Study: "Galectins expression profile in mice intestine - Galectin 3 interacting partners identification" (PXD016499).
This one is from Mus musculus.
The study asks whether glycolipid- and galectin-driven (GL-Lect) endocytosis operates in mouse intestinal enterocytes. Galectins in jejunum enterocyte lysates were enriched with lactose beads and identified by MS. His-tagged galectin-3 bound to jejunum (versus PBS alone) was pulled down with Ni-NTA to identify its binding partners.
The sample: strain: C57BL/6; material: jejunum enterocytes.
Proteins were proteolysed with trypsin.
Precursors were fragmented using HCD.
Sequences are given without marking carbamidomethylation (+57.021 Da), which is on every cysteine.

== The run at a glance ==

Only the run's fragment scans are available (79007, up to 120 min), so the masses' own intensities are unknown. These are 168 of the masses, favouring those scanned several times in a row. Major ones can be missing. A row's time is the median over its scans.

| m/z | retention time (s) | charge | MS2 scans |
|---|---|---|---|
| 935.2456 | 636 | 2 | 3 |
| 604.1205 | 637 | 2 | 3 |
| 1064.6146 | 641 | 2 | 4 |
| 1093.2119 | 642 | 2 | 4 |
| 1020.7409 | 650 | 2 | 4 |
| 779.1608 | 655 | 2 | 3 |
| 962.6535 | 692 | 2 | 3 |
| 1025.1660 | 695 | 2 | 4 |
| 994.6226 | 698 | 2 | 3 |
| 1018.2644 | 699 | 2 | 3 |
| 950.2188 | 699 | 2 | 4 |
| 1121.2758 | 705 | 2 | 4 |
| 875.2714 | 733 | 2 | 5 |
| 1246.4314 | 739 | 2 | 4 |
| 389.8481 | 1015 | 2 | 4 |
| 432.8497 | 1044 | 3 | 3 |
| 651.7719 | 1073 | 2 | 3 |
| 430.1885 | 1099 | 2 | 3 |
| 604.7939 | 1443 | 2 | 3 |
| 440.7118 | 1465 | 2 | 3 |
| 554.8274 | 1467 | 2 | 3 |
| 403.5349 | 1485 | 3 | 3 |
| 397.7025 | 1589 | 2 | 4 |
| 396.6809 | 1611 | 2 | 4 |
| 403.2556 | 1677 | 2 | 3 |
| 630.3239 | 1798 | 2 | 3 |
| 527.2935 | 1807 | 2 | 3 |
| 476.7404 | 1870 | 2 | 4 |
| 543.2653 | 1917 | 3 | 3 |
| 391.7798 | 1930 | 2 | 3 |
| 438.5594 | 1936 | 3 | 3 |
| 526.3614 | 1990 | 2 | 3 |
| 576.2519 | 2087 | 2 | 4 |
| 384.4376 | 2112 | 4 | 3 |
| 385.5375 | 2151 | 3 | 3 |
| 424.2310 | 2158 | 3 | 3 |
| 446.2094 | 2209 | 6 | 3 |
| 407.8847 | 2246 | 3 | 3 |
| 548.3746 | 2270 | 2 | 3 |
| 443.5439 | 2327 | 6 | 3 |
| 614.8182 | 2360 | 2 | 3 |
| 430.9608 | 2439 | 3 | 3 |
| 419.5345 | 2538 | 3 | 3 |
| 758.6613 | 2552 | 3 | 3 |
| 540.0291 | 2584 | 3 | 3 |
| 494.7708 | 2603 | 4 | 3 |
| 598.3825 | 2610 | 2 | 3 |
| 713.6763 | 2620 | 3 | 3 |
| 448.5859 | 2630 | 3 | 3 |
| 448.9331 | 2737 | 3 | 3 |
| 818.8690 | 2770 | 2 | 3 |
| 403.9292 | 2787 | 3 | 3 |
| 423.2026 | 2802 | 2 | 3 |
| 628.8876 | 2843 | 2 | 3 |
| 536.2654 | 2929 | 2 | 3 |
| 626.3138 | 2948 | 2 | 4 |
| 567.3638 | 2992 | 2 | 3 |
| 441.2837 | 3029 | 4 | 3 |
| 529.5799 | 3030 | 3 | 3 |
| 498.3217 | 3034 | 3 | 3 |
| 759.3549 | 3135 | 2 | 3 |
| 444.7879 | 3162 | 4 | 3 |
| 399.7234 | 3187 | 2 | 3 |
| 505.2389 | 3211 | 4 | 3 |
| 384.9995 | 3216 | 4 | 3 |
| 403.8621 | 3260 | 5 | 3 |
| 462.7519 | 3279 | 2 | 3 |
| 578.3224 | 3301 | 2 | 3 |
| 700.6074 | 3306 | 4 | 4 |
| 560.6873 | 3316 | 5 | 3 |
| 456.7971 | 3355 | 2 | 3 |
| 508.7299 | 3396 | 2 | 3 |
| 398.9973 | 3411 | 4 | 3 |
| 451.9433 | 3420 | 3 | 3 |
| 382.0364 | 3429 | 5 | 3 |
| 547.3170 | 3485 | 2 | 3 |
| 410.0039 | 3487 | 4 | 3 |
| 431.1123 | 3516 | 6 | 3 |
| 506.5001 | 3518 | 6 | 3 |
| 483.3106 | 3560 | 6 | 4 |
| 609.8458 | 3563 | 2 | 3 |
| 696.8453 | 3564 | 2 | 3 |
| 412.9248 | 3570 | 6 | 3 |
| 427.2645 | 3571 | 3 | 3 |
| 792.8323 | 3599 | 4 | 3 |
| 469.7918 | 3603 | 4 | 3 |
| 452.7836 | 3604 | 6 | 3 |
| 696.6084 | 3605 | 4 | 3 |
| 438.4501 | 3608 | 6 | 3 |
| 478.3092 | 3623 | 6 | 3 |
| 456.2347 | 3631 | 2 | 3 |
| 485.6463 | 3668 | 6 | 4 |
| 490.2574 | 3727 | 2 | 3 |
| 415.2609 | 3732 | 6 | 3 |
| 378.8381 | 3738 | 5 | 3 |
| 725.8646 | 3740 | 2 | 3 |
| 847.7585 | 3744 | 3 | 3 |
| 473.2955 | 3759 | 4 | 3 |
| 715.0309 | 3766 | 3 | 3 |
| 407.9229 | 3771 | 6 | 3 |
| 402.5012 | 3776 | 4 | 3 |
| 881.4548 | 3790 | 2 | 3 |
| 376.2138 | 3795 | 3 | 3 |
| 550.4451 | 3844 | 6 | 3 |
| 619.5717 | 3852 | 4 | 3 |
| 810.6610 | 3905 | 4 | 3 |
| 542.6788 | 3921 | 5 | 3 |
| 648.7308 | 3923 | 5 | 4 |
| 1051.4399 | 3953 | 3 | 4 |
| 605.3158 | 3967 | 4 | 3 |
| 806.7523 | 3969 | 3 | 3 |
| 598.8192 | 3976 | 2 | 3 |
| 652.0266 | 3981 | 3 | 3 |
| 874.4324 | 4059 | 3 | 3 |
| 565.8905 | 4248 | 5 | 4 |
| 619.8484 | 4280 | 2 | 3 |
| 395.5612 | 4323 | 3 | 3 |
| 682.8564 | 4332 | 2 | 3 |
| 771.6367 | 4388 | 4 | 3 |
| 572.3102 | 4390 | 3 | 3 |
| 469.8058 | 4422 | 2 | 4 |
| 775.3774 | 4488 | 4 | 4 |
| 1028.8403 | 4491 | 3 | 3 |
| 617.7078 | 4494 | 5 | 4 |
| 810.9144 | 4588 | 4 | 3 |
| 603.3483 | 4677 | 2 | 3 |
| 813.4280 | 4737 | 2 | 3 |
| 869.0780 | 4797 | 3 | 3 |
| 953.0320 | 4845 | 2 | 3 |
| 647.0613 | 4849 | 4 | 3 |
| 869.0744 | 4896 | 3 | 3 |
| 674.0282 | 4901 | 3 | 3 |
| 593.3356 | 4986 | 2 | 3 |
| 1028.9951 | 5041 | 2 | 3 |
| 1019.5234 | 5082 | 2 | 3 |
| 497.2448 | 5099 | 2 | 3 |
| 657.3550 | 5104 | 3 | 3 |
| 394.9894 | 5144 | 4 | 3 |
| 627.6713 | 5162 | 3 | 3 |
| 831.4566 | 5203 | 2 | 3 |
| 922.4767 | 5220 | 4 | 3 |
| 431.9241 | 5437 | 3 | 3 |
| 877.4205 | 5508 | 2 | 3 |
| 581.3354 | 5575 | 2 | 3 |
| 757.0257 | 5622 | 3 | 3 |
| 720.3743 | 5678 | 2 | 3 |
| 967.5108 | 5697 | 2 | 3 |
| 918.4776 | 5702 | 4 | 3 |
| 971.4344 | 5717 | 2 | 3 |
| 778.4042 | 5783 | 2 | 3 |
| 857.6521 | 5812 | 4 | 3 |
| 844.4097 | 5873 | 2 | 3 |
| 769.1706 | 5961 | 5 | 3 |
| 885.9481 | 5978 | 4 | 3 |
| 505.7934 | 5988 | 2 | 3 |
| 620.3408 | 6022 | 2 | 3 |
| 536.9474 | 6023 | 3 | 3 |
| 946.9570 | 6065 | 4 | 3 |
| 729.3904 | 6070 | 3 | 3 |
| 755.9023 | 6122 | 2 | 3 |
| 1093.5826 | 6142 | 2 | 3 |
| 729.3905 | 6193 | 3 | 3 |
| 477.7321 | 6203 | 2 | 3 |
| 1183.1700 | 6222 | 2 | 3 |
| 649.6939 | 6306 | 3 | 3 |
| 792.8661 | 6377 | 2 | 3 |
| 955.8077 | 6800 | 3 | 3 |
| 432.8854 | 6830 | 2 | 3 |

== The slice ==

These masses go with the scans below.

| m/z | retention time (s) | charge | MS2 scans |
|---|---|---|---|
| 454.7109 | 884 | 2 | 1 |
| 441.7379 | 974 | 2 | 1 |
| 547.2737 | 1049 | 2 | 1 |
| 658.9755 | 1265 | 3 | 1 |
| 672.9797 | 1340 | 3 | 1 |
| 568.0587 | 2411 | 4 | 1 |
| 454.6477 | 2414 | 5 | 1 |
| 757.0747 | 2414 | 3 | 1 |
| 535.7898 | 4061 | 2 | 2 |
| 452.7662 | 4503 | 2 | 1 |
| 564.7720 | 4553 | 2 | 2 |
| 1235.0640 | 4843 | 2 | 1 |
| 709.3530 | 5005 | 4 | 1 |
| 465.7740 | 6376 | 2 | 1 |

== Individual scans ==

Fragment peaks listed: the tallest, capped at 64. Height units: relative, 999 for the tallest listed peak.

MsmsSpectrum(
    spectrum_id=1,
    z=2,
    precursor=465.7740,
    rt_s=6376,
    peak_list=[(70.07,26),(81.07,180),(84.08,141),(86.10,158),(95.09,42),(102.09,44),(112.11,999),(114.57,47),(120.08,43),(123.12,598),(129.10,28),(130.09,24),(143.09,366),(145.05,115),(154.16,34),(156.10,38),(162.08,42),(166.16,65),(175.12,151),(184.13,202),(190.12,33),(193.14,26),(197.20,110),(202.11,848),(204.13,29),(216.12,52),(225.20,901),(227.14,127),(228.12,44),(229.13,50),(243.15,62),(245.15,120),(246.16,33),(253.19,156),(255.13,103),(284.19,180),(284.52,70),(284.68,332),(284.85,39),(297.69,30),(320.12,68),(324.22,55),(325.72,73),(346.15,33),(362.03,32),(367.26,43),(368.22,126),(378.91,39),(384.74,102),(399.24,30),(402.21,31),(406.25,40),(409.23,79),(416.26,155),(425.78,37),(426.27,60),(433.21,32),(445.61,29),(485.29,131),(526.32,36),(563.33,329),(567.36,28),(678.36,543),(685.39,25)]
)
Call: (+26)-ILDFGLAR
P(correct): 0.75
Peak assignments:
m/z 112.11: a1+
m/z 225.20: a2+
m/z 678.36: y6+
m/z 563.33: y5+
m/z 86.10: imm(L/I)
m/z 253.19: b2+
m/z 416.26: y4+
m/z 175.12: y1+
m/z 368.22: b3+
m/z 320.12: int DFG
m/z 229.13: y2-NH3+
m/z 120.08: imm(F)
m/z 246.16: y2+
m/z 433.21: int LDFG
m/z 685.39: b6+

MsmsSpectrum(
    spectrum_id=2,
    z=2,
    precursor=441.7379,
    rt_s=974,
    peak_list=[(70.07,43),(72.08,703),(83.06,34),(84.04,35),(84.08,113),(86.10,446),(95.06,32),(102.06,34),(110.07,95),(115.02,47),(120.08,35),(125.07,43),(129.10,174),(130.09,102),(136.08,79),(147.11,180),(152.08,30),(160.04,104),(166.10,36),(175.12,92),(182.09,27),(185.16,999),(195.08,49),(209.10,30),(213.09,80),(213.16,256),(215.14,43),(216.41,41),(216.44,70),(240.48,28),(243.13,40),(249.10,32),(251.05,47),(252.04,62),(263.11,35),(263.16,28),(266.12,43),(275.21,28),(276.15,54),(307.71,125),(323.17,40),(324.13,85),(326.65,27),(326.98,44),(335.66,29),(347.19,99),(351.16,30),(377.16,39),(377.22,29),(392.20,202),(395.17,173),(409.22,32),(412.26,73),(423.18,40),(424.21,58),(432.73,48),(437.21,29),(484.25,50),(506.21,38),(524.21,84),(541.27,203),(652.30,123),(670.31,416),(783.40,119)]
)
Call: VLEGHAEK
P(correct): 0.99
Peak assignments:
m/z 185.16: a2+
m/z 72.08: imm(V)
m/z 86.10: imm(L/I)
m/z 670.31: y6+
m/z 213.16: b2+
m/z 541.27: y5+
m/z 392.20: y7++
m/z 147.11: y1+
m/z 129.10: y1-H2O+
m/z 395.17: int EGHA
m/z 652.30: y6-H2O+
m/z 783.40: y7+
m/z 84.08: imm(K-NH3)
m/z 130.09: y1-NH3+
m/z 347.19: y3+
m/z 110.07: imm(H)
m/z 324.13: int EGH
m/z 276.15: y2+
m/z 484.25: y4+
m/z 215.14: int LE-CO
m/z 266.12: int GHA
m/z 243.13: int LE
m/z 84.04: imm(E-H2O)
m/z 102.06: imm(E)
m/z 209.10: int HA
m/z 335.66: y6++
m/z 437.21: int LEGH
m/z 326.65: y6-H2O++

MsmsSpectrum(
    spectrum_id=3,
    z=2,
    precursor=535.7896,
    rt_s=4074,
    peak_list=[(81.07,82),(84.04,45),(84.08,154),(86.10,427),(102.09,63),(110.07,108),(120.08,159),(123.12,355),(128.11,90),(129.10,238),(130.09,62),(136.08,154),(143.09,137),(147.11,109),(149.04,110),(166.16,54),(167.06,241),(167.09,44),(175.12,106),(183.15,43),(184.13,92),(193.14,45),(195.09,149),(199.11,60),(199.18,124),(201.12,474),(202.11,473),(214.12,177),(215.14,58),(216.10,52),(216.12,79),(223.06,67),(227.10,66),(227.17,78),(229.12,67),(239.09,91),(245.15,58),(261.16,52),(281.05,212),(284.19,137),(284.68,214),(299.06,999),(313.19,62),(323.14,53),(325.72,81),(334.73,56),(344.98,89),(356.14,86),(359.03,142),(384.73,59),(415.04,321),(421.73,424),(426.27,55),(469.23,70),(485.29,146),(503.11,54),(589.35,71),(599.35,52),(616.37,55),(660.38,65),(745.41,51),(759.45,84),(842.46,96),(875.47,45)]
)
Call: DIPEEILNK
P(correct): 0.99
Peak assignments:
m/z 201.12: a2+
m/z 86.10: imm(L/I)
m/z 421.73: y7++
m/z 129.10: y1-H2O+
m/z 84.08: imm(K-NH3)
m/z 147.11: y1+
m/z 842.46: y7+
m/z 356.14: int PEE
m/z 469.23: int IPEE
m/z 229.12: b2+
m/z 130.09: y1-NH3+
m/z 616.37: y5+
m/z 261.16: y2+
m/z 745.41: y6+
m/z 84.04: imm(E-H2O)

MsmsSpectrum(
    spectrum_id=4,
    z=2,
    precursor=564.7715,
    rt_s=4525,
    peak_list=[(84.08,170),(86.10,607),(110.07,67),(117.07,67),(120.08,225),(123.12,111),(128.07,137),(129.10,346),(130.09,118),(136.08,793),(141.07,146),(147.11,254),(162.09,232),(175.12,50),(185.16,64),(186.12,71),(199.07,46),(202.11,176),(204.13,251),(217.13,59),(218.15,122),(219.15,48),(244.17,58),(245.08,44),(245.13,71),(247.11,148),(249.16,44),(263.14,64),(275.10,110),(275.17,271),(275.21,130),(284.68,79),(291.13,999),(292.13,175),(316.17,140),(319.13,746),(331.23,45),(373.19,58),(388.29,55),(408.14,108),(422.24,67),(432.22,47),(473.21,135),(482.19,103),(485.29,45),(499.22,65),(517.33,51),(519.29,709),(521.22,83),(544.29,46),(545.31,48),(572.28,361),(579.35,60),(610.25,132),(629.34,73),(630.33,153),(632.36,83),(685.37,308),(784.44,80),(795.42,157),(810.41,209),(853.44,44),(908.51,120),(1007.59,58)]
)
Call: (+26)-YEYQPFAGK
P(correct): 0.90
Peak assignments:
m/z 291.13: a2+
m/z 136.08: imm(Y)
m/z 319.13: b2+
m/z 519.29: y5+
m/z 129.10: y1-H2O+
m/z 275.17: y3+
m/z 147.11: y1+
m/z 204.13: y2+
m/z 162.09: a1+
m/z 120.08: imm(F)
m/z 810.41: y7+
m/z 84.08: imm(K-NH3)
m/z 630.33: y6-NH3+
m/z 316.17: int PFA
m/z 610.25: b4+
m/z 130.09: y1-NH3+
m/z 482.19: b3+
m/z 245.13: int PF
m/z 186.12: y2-H2O+
m/z 422.24: y4+
m/z 217.13: int PF-CO
m/z 373.19: int QPF

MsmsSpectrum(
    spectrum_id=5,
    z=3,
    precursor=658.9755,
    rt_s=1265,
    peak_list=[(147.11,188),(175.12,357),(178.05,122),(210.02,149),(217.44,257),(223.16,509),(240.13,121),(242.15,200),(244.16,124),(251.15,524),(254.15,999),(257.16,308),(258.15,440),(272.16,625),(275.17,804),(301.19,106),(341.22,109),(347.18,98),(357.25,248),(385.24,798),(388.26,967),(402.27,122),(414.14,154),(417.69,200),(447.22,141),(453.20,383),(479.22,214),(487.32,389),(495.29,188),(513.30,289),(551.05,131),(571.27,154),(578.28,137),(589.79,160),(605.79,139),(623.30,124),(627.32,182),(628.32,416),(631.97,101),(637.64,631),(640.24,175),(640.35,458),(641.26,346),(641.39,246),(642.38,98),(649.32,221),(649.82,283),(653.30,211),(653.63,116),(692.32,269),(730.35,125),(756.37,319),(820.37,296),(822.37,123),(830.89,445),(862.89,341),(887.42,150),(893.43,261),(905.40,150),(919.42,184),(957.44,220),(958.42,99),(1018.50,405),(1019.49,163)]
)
Call: HLNSHMNALHQGM(ox)QANR
P(correct): 0.99
Peak assignments:
m/z 637.64: precursor-CH4SO+++
m/z 251.15: b2+
m/z 223.16: a2+
m/z 830.89: y15-CH4SO++
m/z 628.32: y6-CH4SO+
m/z 1018.50: b9+
m/z 453.20: b8++
m/z 175.12: y1+
m/z 862.89: y15++
m/z 756.37: y7-CH4SO+
m/z 820.37: y7+
m/z 692.32: y6+
m/z 957.44: y8+
m/z 479.22: y8++
m/z 653.30: precursor-NH3+++
m/z 417.69: b7++
m/z 919.42: y16++
m/z 571.27: y10++
m/z 905.40: b8+
m/z 447.22: y8-CH4SO++
m/z 578.28: b10++
m/z 347.18: b3-H2O+

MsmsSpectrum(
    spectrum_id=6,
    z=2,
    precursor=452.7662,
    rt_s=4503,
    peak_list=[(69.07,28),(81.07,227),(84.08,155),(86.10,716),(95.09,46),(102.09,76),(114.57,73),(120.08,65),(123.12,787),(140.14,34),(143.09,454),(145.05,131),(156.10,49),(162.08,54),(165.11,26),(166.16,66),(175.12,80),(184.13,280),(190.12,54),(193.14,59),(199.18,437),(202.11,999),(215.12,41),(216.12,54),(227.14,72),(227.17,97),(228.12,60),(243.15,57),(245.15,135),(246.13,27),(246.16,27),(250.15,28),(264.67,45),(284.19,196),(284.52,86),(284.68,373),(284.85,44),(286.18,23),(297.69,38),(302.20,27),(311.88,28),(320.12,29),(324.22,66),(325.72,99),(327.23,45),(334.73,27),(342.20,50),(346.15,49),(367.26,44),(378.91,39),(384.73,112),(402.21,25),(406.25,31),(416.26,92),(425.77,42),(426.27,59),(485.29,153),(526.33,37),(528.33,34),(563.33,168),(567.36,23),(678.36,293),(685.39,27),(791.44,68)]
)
Call: ILDFGLAR
P(correct): 0.70
Other possibilities: LIDFGLAR (0.30)
Leucine and isoleucine cannot be told apart here.
Peak assignments for the first candidate:
m/z 86.10: imm(L/I)
m/z 199.18: a2+
m/z 678.36: y6+
m/z 563.33: y5+
m/z 227.17: b2+
m/z 416.26: y4+
m/z 175.12: y1+
m/z 791.44: y7+
m/z 120.08: imm(F)
m/z 342.20: b3+
m/z 320.12: int DFG
m/z 246.16: y2+

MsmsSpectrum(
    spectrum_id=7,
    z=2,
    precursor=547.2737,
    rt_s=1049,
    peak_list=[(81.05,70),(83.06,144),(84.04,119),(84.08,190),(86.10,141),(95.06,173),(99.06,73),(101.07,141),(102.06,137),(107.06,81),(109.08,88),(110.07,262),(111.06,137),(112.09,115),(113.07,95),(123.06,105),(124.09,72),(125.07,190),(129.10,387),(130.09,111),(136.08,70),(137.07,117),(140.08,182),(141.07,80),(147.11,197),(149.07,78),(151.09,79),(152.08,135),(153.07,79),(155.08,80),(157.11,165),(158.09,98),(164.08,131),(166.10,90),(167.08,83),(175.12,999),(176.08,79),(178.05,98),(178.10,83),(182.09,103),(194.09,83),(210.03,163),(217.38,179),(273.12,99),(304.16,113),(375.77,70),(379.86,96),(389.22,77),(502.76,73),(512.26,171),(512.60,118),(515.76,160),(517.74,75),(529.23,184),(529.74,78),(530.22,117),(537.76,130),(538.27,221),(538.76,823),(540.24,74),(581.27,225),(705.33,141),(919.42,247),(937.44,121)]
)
Call: RYQQEVDR
P(correct): 0.90
Peak assignments:
m/z 175.12: y1+
m/z 538.76: precursor-NH3++
m/z 919.42: b7+
m/z 538.27: precursor-H2O++
m/z 157.11: y1-H2O+
m/z 101.07: imm(Q)
m/z 705.33: b5+
m/z 102.06: imm(E)
m/z 937.44: y7+
m/z 84.04: imm(E-H2O)
m/z 112.09: imm(R-NH3)
m/z 273.12: y2-NH3+
m/z 158.09: y1-NH3+
m/z 389.22: y3+
m/z 136.08: imm(Y)

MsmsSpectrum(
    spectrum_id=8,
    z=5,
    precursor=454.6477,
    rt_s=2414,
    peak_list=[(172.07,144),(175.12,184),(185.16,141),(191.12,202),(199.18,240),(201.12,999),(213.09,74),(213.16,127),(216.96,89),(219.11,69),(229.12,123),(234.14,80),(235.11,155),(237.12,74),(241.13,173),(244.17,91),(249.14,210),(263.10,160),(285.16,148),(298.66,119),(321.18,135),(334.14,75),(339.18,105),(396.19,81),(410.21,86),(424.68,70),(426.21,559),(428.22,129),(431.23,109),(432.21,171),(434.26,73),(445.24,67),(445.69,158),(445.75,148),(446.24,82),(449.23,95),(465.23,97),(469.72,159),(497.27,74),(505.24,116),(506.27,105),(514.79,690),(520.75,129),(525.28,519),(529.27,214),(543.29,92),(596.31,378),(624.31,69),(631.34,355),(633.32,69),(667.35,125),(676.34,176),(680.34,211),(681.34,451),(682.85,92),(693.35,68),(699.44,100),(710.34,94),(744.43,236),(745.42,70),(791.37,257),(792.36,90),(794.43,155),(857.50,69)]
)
Call: IVVHLHPAPSNKEPGPFQSSK
P(correct): 0.90
Peak assignments:
m/z 596.31: y5+
m/z 676.34: y6-NH3+
m/z 432.21: y4-NH3+
m/z 185.16: a2+
m/z 321.18: y3+
m/z 213.16: b2+
m/z 431.23: y4-H2O+
m/z 699.44: b6+
m/z 449.23: y4+
m/z 234.14: y2+
m/z 434.26: b8++
m/z 693.35: y6+

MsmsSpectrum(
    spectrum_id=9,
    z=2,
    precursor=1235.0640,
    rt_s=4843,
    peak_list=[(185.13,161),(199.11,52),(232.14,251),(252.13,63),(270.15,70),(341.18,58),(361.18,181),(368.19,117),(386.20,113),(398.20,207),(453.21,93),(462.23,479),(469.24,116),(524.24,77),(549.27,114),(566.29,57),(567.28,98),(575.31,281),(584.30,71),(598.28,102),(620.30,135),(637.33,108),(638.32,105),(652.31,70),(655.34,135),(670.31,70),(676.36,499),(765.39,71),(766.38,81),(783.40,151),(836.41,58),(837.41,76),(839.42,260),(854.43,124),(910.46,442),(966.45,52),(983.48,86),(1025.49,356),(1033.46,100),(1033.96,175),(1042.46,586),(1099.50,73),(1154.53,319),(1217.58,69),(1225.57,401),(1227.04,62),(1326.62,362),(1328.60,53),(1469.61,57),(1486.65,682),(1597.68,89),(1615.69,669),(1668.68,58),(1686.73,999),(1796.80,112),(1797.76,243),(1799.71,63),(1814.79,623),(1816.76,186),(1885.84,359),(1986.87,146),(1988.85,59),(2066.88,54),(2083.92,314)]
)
Call: ALSNPTAQAECTAEDAYTLTEGR
P(correct): 0.99
Peak assignments:
m/z 1686.73: y15+
m/z 1486.65: y13+
m/z 1615.69: y14+
m/z 1814.79: y16+
m/z 1042.46: y19++
m/z 676.36: y6+
m/z 462.23: y4+
m/z 910.46: y8+
m/z 1225.57: y11+
m/z 1326.62: y12+
m/z 1885.84: y17+
m/z 1025.49: y9+
m/z 1154.53: y10+
m/z 2083.92: y19+
m/z 575.31: y5+
m/z 839.42: y7+
m/z 232.14: y2+
m/z 1797.76: y16-NH3+
m/z 398.20: int PTAQ
m/z 361.18: y3+
m/z 1033.96: y19-NH3++
m/z 185.13: b2+
m/z 783.40: b8+
m/z 1986.87: y18+
m/z 655.34: b7+
m/z 854.43: b9+
m/z 368.19: b4-H2O+
m/z 469.24: int PTAQA
m/z 386.20: b4+
m/z 637.33: b7-H2O+
m/z 638.32: b7-NH3+
m/z 598.28: int PTAQAE
m/z 1033.46: y19-H2O++
m/z 567.28: b6-NH3+
m/z 1597.68: y14-H2O+
m/z 983.48: b10+
m/z 766.38: b8-NH3+
m/z 837.41: b9-NH3+
m/z 1099.50: y20++
m/z 765.39: b8-H2O+
m/z 584.30: b6+
m/z 270.15: int PTA
m/z 252.13: int PTA-H2O
m/z 1469.61: y13-NH3+
m/z 566.29: b6-H2O+
m/z 2066.88: y19-NH3+
m/z 966.45: b10-NH3+
m/z 199.11: int PT

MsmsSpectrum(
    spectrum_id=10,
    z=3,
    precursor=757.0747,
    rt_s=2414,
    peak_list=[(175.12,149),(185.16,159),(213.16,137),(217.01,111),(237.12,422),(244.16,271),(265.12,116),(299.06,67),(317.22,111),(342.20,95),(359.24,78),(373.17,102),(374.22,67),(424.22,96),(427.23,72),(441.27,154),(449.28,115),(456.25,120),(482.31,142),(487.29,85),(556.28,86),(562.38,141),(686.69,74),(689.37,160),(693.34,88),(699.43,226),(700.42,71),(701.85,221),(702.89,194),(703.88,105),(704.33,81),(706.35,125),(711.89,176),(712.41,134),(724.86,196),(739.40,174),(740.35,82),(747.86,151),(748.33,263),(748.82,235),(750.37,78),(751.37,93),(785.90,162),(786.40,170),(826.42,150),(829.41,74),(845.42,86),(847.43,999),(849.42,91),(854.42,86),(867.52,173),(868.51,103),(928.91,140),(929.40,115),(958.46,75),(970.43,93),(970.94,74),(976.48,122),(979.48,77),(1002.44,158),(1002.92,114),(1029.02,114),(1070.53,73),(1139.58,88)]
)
The same neutral mass as scan 8, at another charge and at about the same time. The peaks in common include that scan's b2+, b6+ and y6+.
Call: IVVHLHPAPSNKEPGPFQSSK
P(correct): 0.99
Peak assignments:
m/z 847.43: y8+
m/z 699.43: b6+
m/z 701.85: y13++
m/z 702.89: b13-H2O++
m/z 711.89: b13++
m/z 867.52: b8+
m/z 786.40: y15++ M+1
m/z 785.90: y15++
m/z 185.16: a2+
m/z 562.38: b5+
m/z 213.16: b2+
m/z 976.48: y9+
m/z 449.28: b4+
m/z 1029.02: y19++
m/z 424.22: y8++
m/z 693.34: y6+
m/z 854.42: y16++
m/z 845.42: y16-H2O++
m/z 750.37: y7+
m/z 979.48: y18++
m/z 958.46: y9-H2O+
m/z 829.41: y8-H2O+
m/z 427.23: int PSNK

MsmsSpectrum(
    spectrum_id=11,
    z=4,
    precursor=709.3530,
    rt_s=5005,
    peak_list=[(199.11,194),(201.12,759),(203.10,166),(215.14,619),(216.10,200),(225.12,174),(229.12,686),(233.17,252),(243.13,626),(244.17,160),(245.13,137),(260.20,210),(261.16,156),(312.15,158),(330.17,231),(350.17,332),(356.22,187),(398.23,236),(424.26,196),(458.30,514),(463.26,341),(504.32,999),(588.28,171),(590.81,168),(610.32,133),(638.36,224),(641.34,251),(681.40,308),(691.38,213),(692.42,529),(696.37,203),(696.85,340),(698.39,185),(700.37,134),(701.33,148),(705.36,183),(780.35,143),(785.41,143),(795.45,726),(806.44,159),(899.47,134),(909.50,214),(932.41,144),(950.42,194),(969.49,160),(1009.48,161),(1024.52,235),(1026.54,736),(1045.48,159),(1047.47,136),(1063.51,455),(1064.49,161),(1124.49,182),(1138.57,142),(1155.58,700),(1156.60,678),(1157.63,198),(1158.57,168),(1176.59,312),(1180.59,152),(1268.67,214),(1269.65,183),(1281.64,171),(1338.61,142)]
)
Call: VETIDDFKVEDFQIEGYNPHPTIK
P(correct): 0.90
Peak assignments:
m/z 201.12: a2+
m/z 1026.54: y9+
m/z 1155.58: y10+
m/z 229.12: b2+
m/z 692.42: y6+
m/z 458.30: y4+
m/z 1176.59: b10+
m/z 330.17: b3+
m/z 1268.67: y11+
m/z 260.20: y2+
m/z 1158.57: b10-H2O+
m/z 806.44: y7+
m/z 312.15: b3-H2O+
m/z 1138.57: y10-NH3+

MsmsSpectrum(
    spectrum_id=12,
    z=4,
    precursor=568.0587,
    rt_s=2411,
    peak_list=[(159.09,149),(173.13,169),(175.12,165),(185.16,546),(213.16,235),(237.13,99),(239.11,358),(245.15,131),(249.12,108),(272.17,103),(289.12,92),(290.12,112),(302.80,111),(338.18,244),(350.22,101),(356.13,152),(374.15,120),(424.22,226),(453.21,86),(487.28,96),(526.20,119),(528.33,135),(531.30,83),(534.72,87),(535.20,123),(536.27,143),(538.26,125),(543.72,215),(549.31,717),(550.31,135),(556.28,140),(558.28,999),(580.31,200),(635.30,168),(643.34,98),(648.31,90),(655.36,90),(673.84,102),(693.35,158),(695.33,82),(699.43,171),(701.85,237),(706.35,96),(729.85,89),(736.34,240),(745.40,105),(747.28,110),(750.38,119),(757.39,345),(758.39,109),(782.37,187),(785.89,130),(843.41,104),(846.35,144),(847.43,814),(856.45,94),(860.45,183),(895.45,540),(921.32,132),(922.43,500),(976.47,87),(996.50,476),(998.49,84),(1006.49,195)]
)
Same neutral mass as scan 10, at another charge and at about the same time. Shared peaks include scan 10's b6+, y6+, y7+, y8+, y8++, y9+, y13++ and y15++.
Call: IVVHLHPAPSNKEPGPFQSSK
P(correct): 0.90
Peak assignments:
m/z 847.43: y8+
m/z 185.16: a2+
m/z 338.18: y6-H2O++
m/z 701.85: y13++
m/z 213.16: b2+
m/z 424.22: y8++
m/z 699.43: b6+
m/z 693.35: y6+
m/z 785.89: y15++
m/z 750.38: y7+
m/z 350.22: b6++
m/z 487.28: int VHLH
m/z 976.47: y9+
Likely interfering peptide: HTLSDLEYR/2 at m/z 567.28, with y1+ 175.12, b2+ 239.11, y4+ 580.31, y5+ 695.33, y6+ 782.37, y7+ 895.45, y8+ 996.50

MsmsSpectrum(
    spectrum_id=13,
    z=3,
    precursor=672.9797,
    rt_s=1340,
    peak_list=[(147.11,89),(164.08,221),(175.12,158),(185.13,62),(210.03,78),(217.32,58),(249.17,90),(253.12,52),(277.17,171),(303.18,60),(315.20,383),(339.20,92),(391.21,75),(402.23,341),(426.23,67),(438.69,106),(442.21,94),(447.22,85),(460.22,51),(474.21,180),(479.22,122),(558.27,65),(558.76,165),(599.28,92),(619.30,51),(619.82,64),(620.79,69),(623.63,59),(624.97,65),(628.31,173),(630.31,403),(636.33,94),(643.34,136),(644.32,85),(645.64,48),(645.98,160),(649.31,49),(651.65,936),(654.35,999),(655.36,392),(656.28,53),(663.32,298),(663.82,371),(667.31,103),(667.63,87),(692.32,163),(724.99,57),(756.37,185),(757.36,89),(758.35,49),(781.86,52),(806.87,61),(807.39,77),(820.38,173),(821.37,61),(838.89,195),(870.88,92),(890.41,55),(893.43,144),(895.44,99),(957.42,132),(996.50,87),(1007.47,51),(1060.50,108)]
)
Call: unassigned

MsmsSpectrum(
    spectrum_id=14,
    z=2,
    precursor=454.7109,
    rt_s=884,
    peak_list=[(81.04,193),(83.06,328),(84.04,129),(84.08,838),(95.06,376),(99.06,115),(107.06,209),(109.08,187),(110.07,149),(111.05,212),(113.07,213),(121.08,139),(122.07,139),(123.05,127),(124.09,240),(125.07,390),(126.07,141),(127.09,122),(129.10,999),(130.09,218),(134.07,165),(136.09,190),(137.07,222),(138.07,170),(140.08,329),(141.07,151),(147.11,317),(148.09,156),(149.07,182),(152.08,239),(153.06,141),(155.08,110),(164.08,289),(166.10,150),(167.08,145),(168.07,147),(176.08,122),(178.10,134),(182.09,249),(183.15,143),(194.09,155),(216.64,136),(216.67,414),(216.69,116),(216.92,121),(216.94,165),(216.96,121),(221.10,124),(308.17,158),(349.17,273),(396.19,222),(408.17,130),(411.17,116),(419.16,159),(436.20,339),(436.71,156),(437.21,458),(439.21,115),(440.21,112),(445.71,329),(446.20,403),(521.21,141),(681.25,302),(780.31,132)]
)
Call: KVCGDSDK
P(correct): 0.90
Peak assignments:
m/z 129.10: y1-H2O+
m/z 84.08: imm(K-NH3)
m/z 446.20: precursor-NH3++
m/z 147.11: y1+
m/z 681.25: y6+
m/z 349.17: y3+
m/z 130.09: y1-NH3+
m/z 521.21: y5+
m/z 780.31: y7+

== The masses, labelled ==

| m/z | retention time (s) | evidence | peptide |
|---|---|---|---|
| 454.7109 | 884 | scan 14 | KVCGDSDK |
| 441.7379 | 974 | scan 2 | VLEGHAEK |
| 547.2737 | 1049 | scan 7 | RYQQEVDR |
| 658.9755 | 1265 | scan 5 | HLNSHMNALHQGM(ox)QANR |
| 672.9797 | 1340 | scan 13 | no label |
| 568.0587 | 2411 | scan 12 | IVVHLHPAPSNKEPGPFQSSK |
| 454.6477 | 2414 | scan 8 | IVVHLHPAPSNKEPGPFQSSK |
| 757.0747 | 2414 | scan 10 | IVVHLHPAPSNKEPGPFQSSK |
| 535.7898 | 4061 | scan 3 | DIPEEILNK |
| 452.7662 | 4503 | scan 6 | ILDFGLAR (I or L uncertain) |
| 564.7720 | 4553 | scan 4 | (+26)-YEYQPFAGK |
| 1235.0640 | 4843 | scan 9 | ALSNPTAQAECTAEDAYTLTEGR |
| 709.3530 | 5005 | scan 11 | VETIDDFKVEDFQIEGYNPHPTIK |
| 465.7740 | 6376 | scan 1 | (+26)-ILDFGLAR (uncertain) |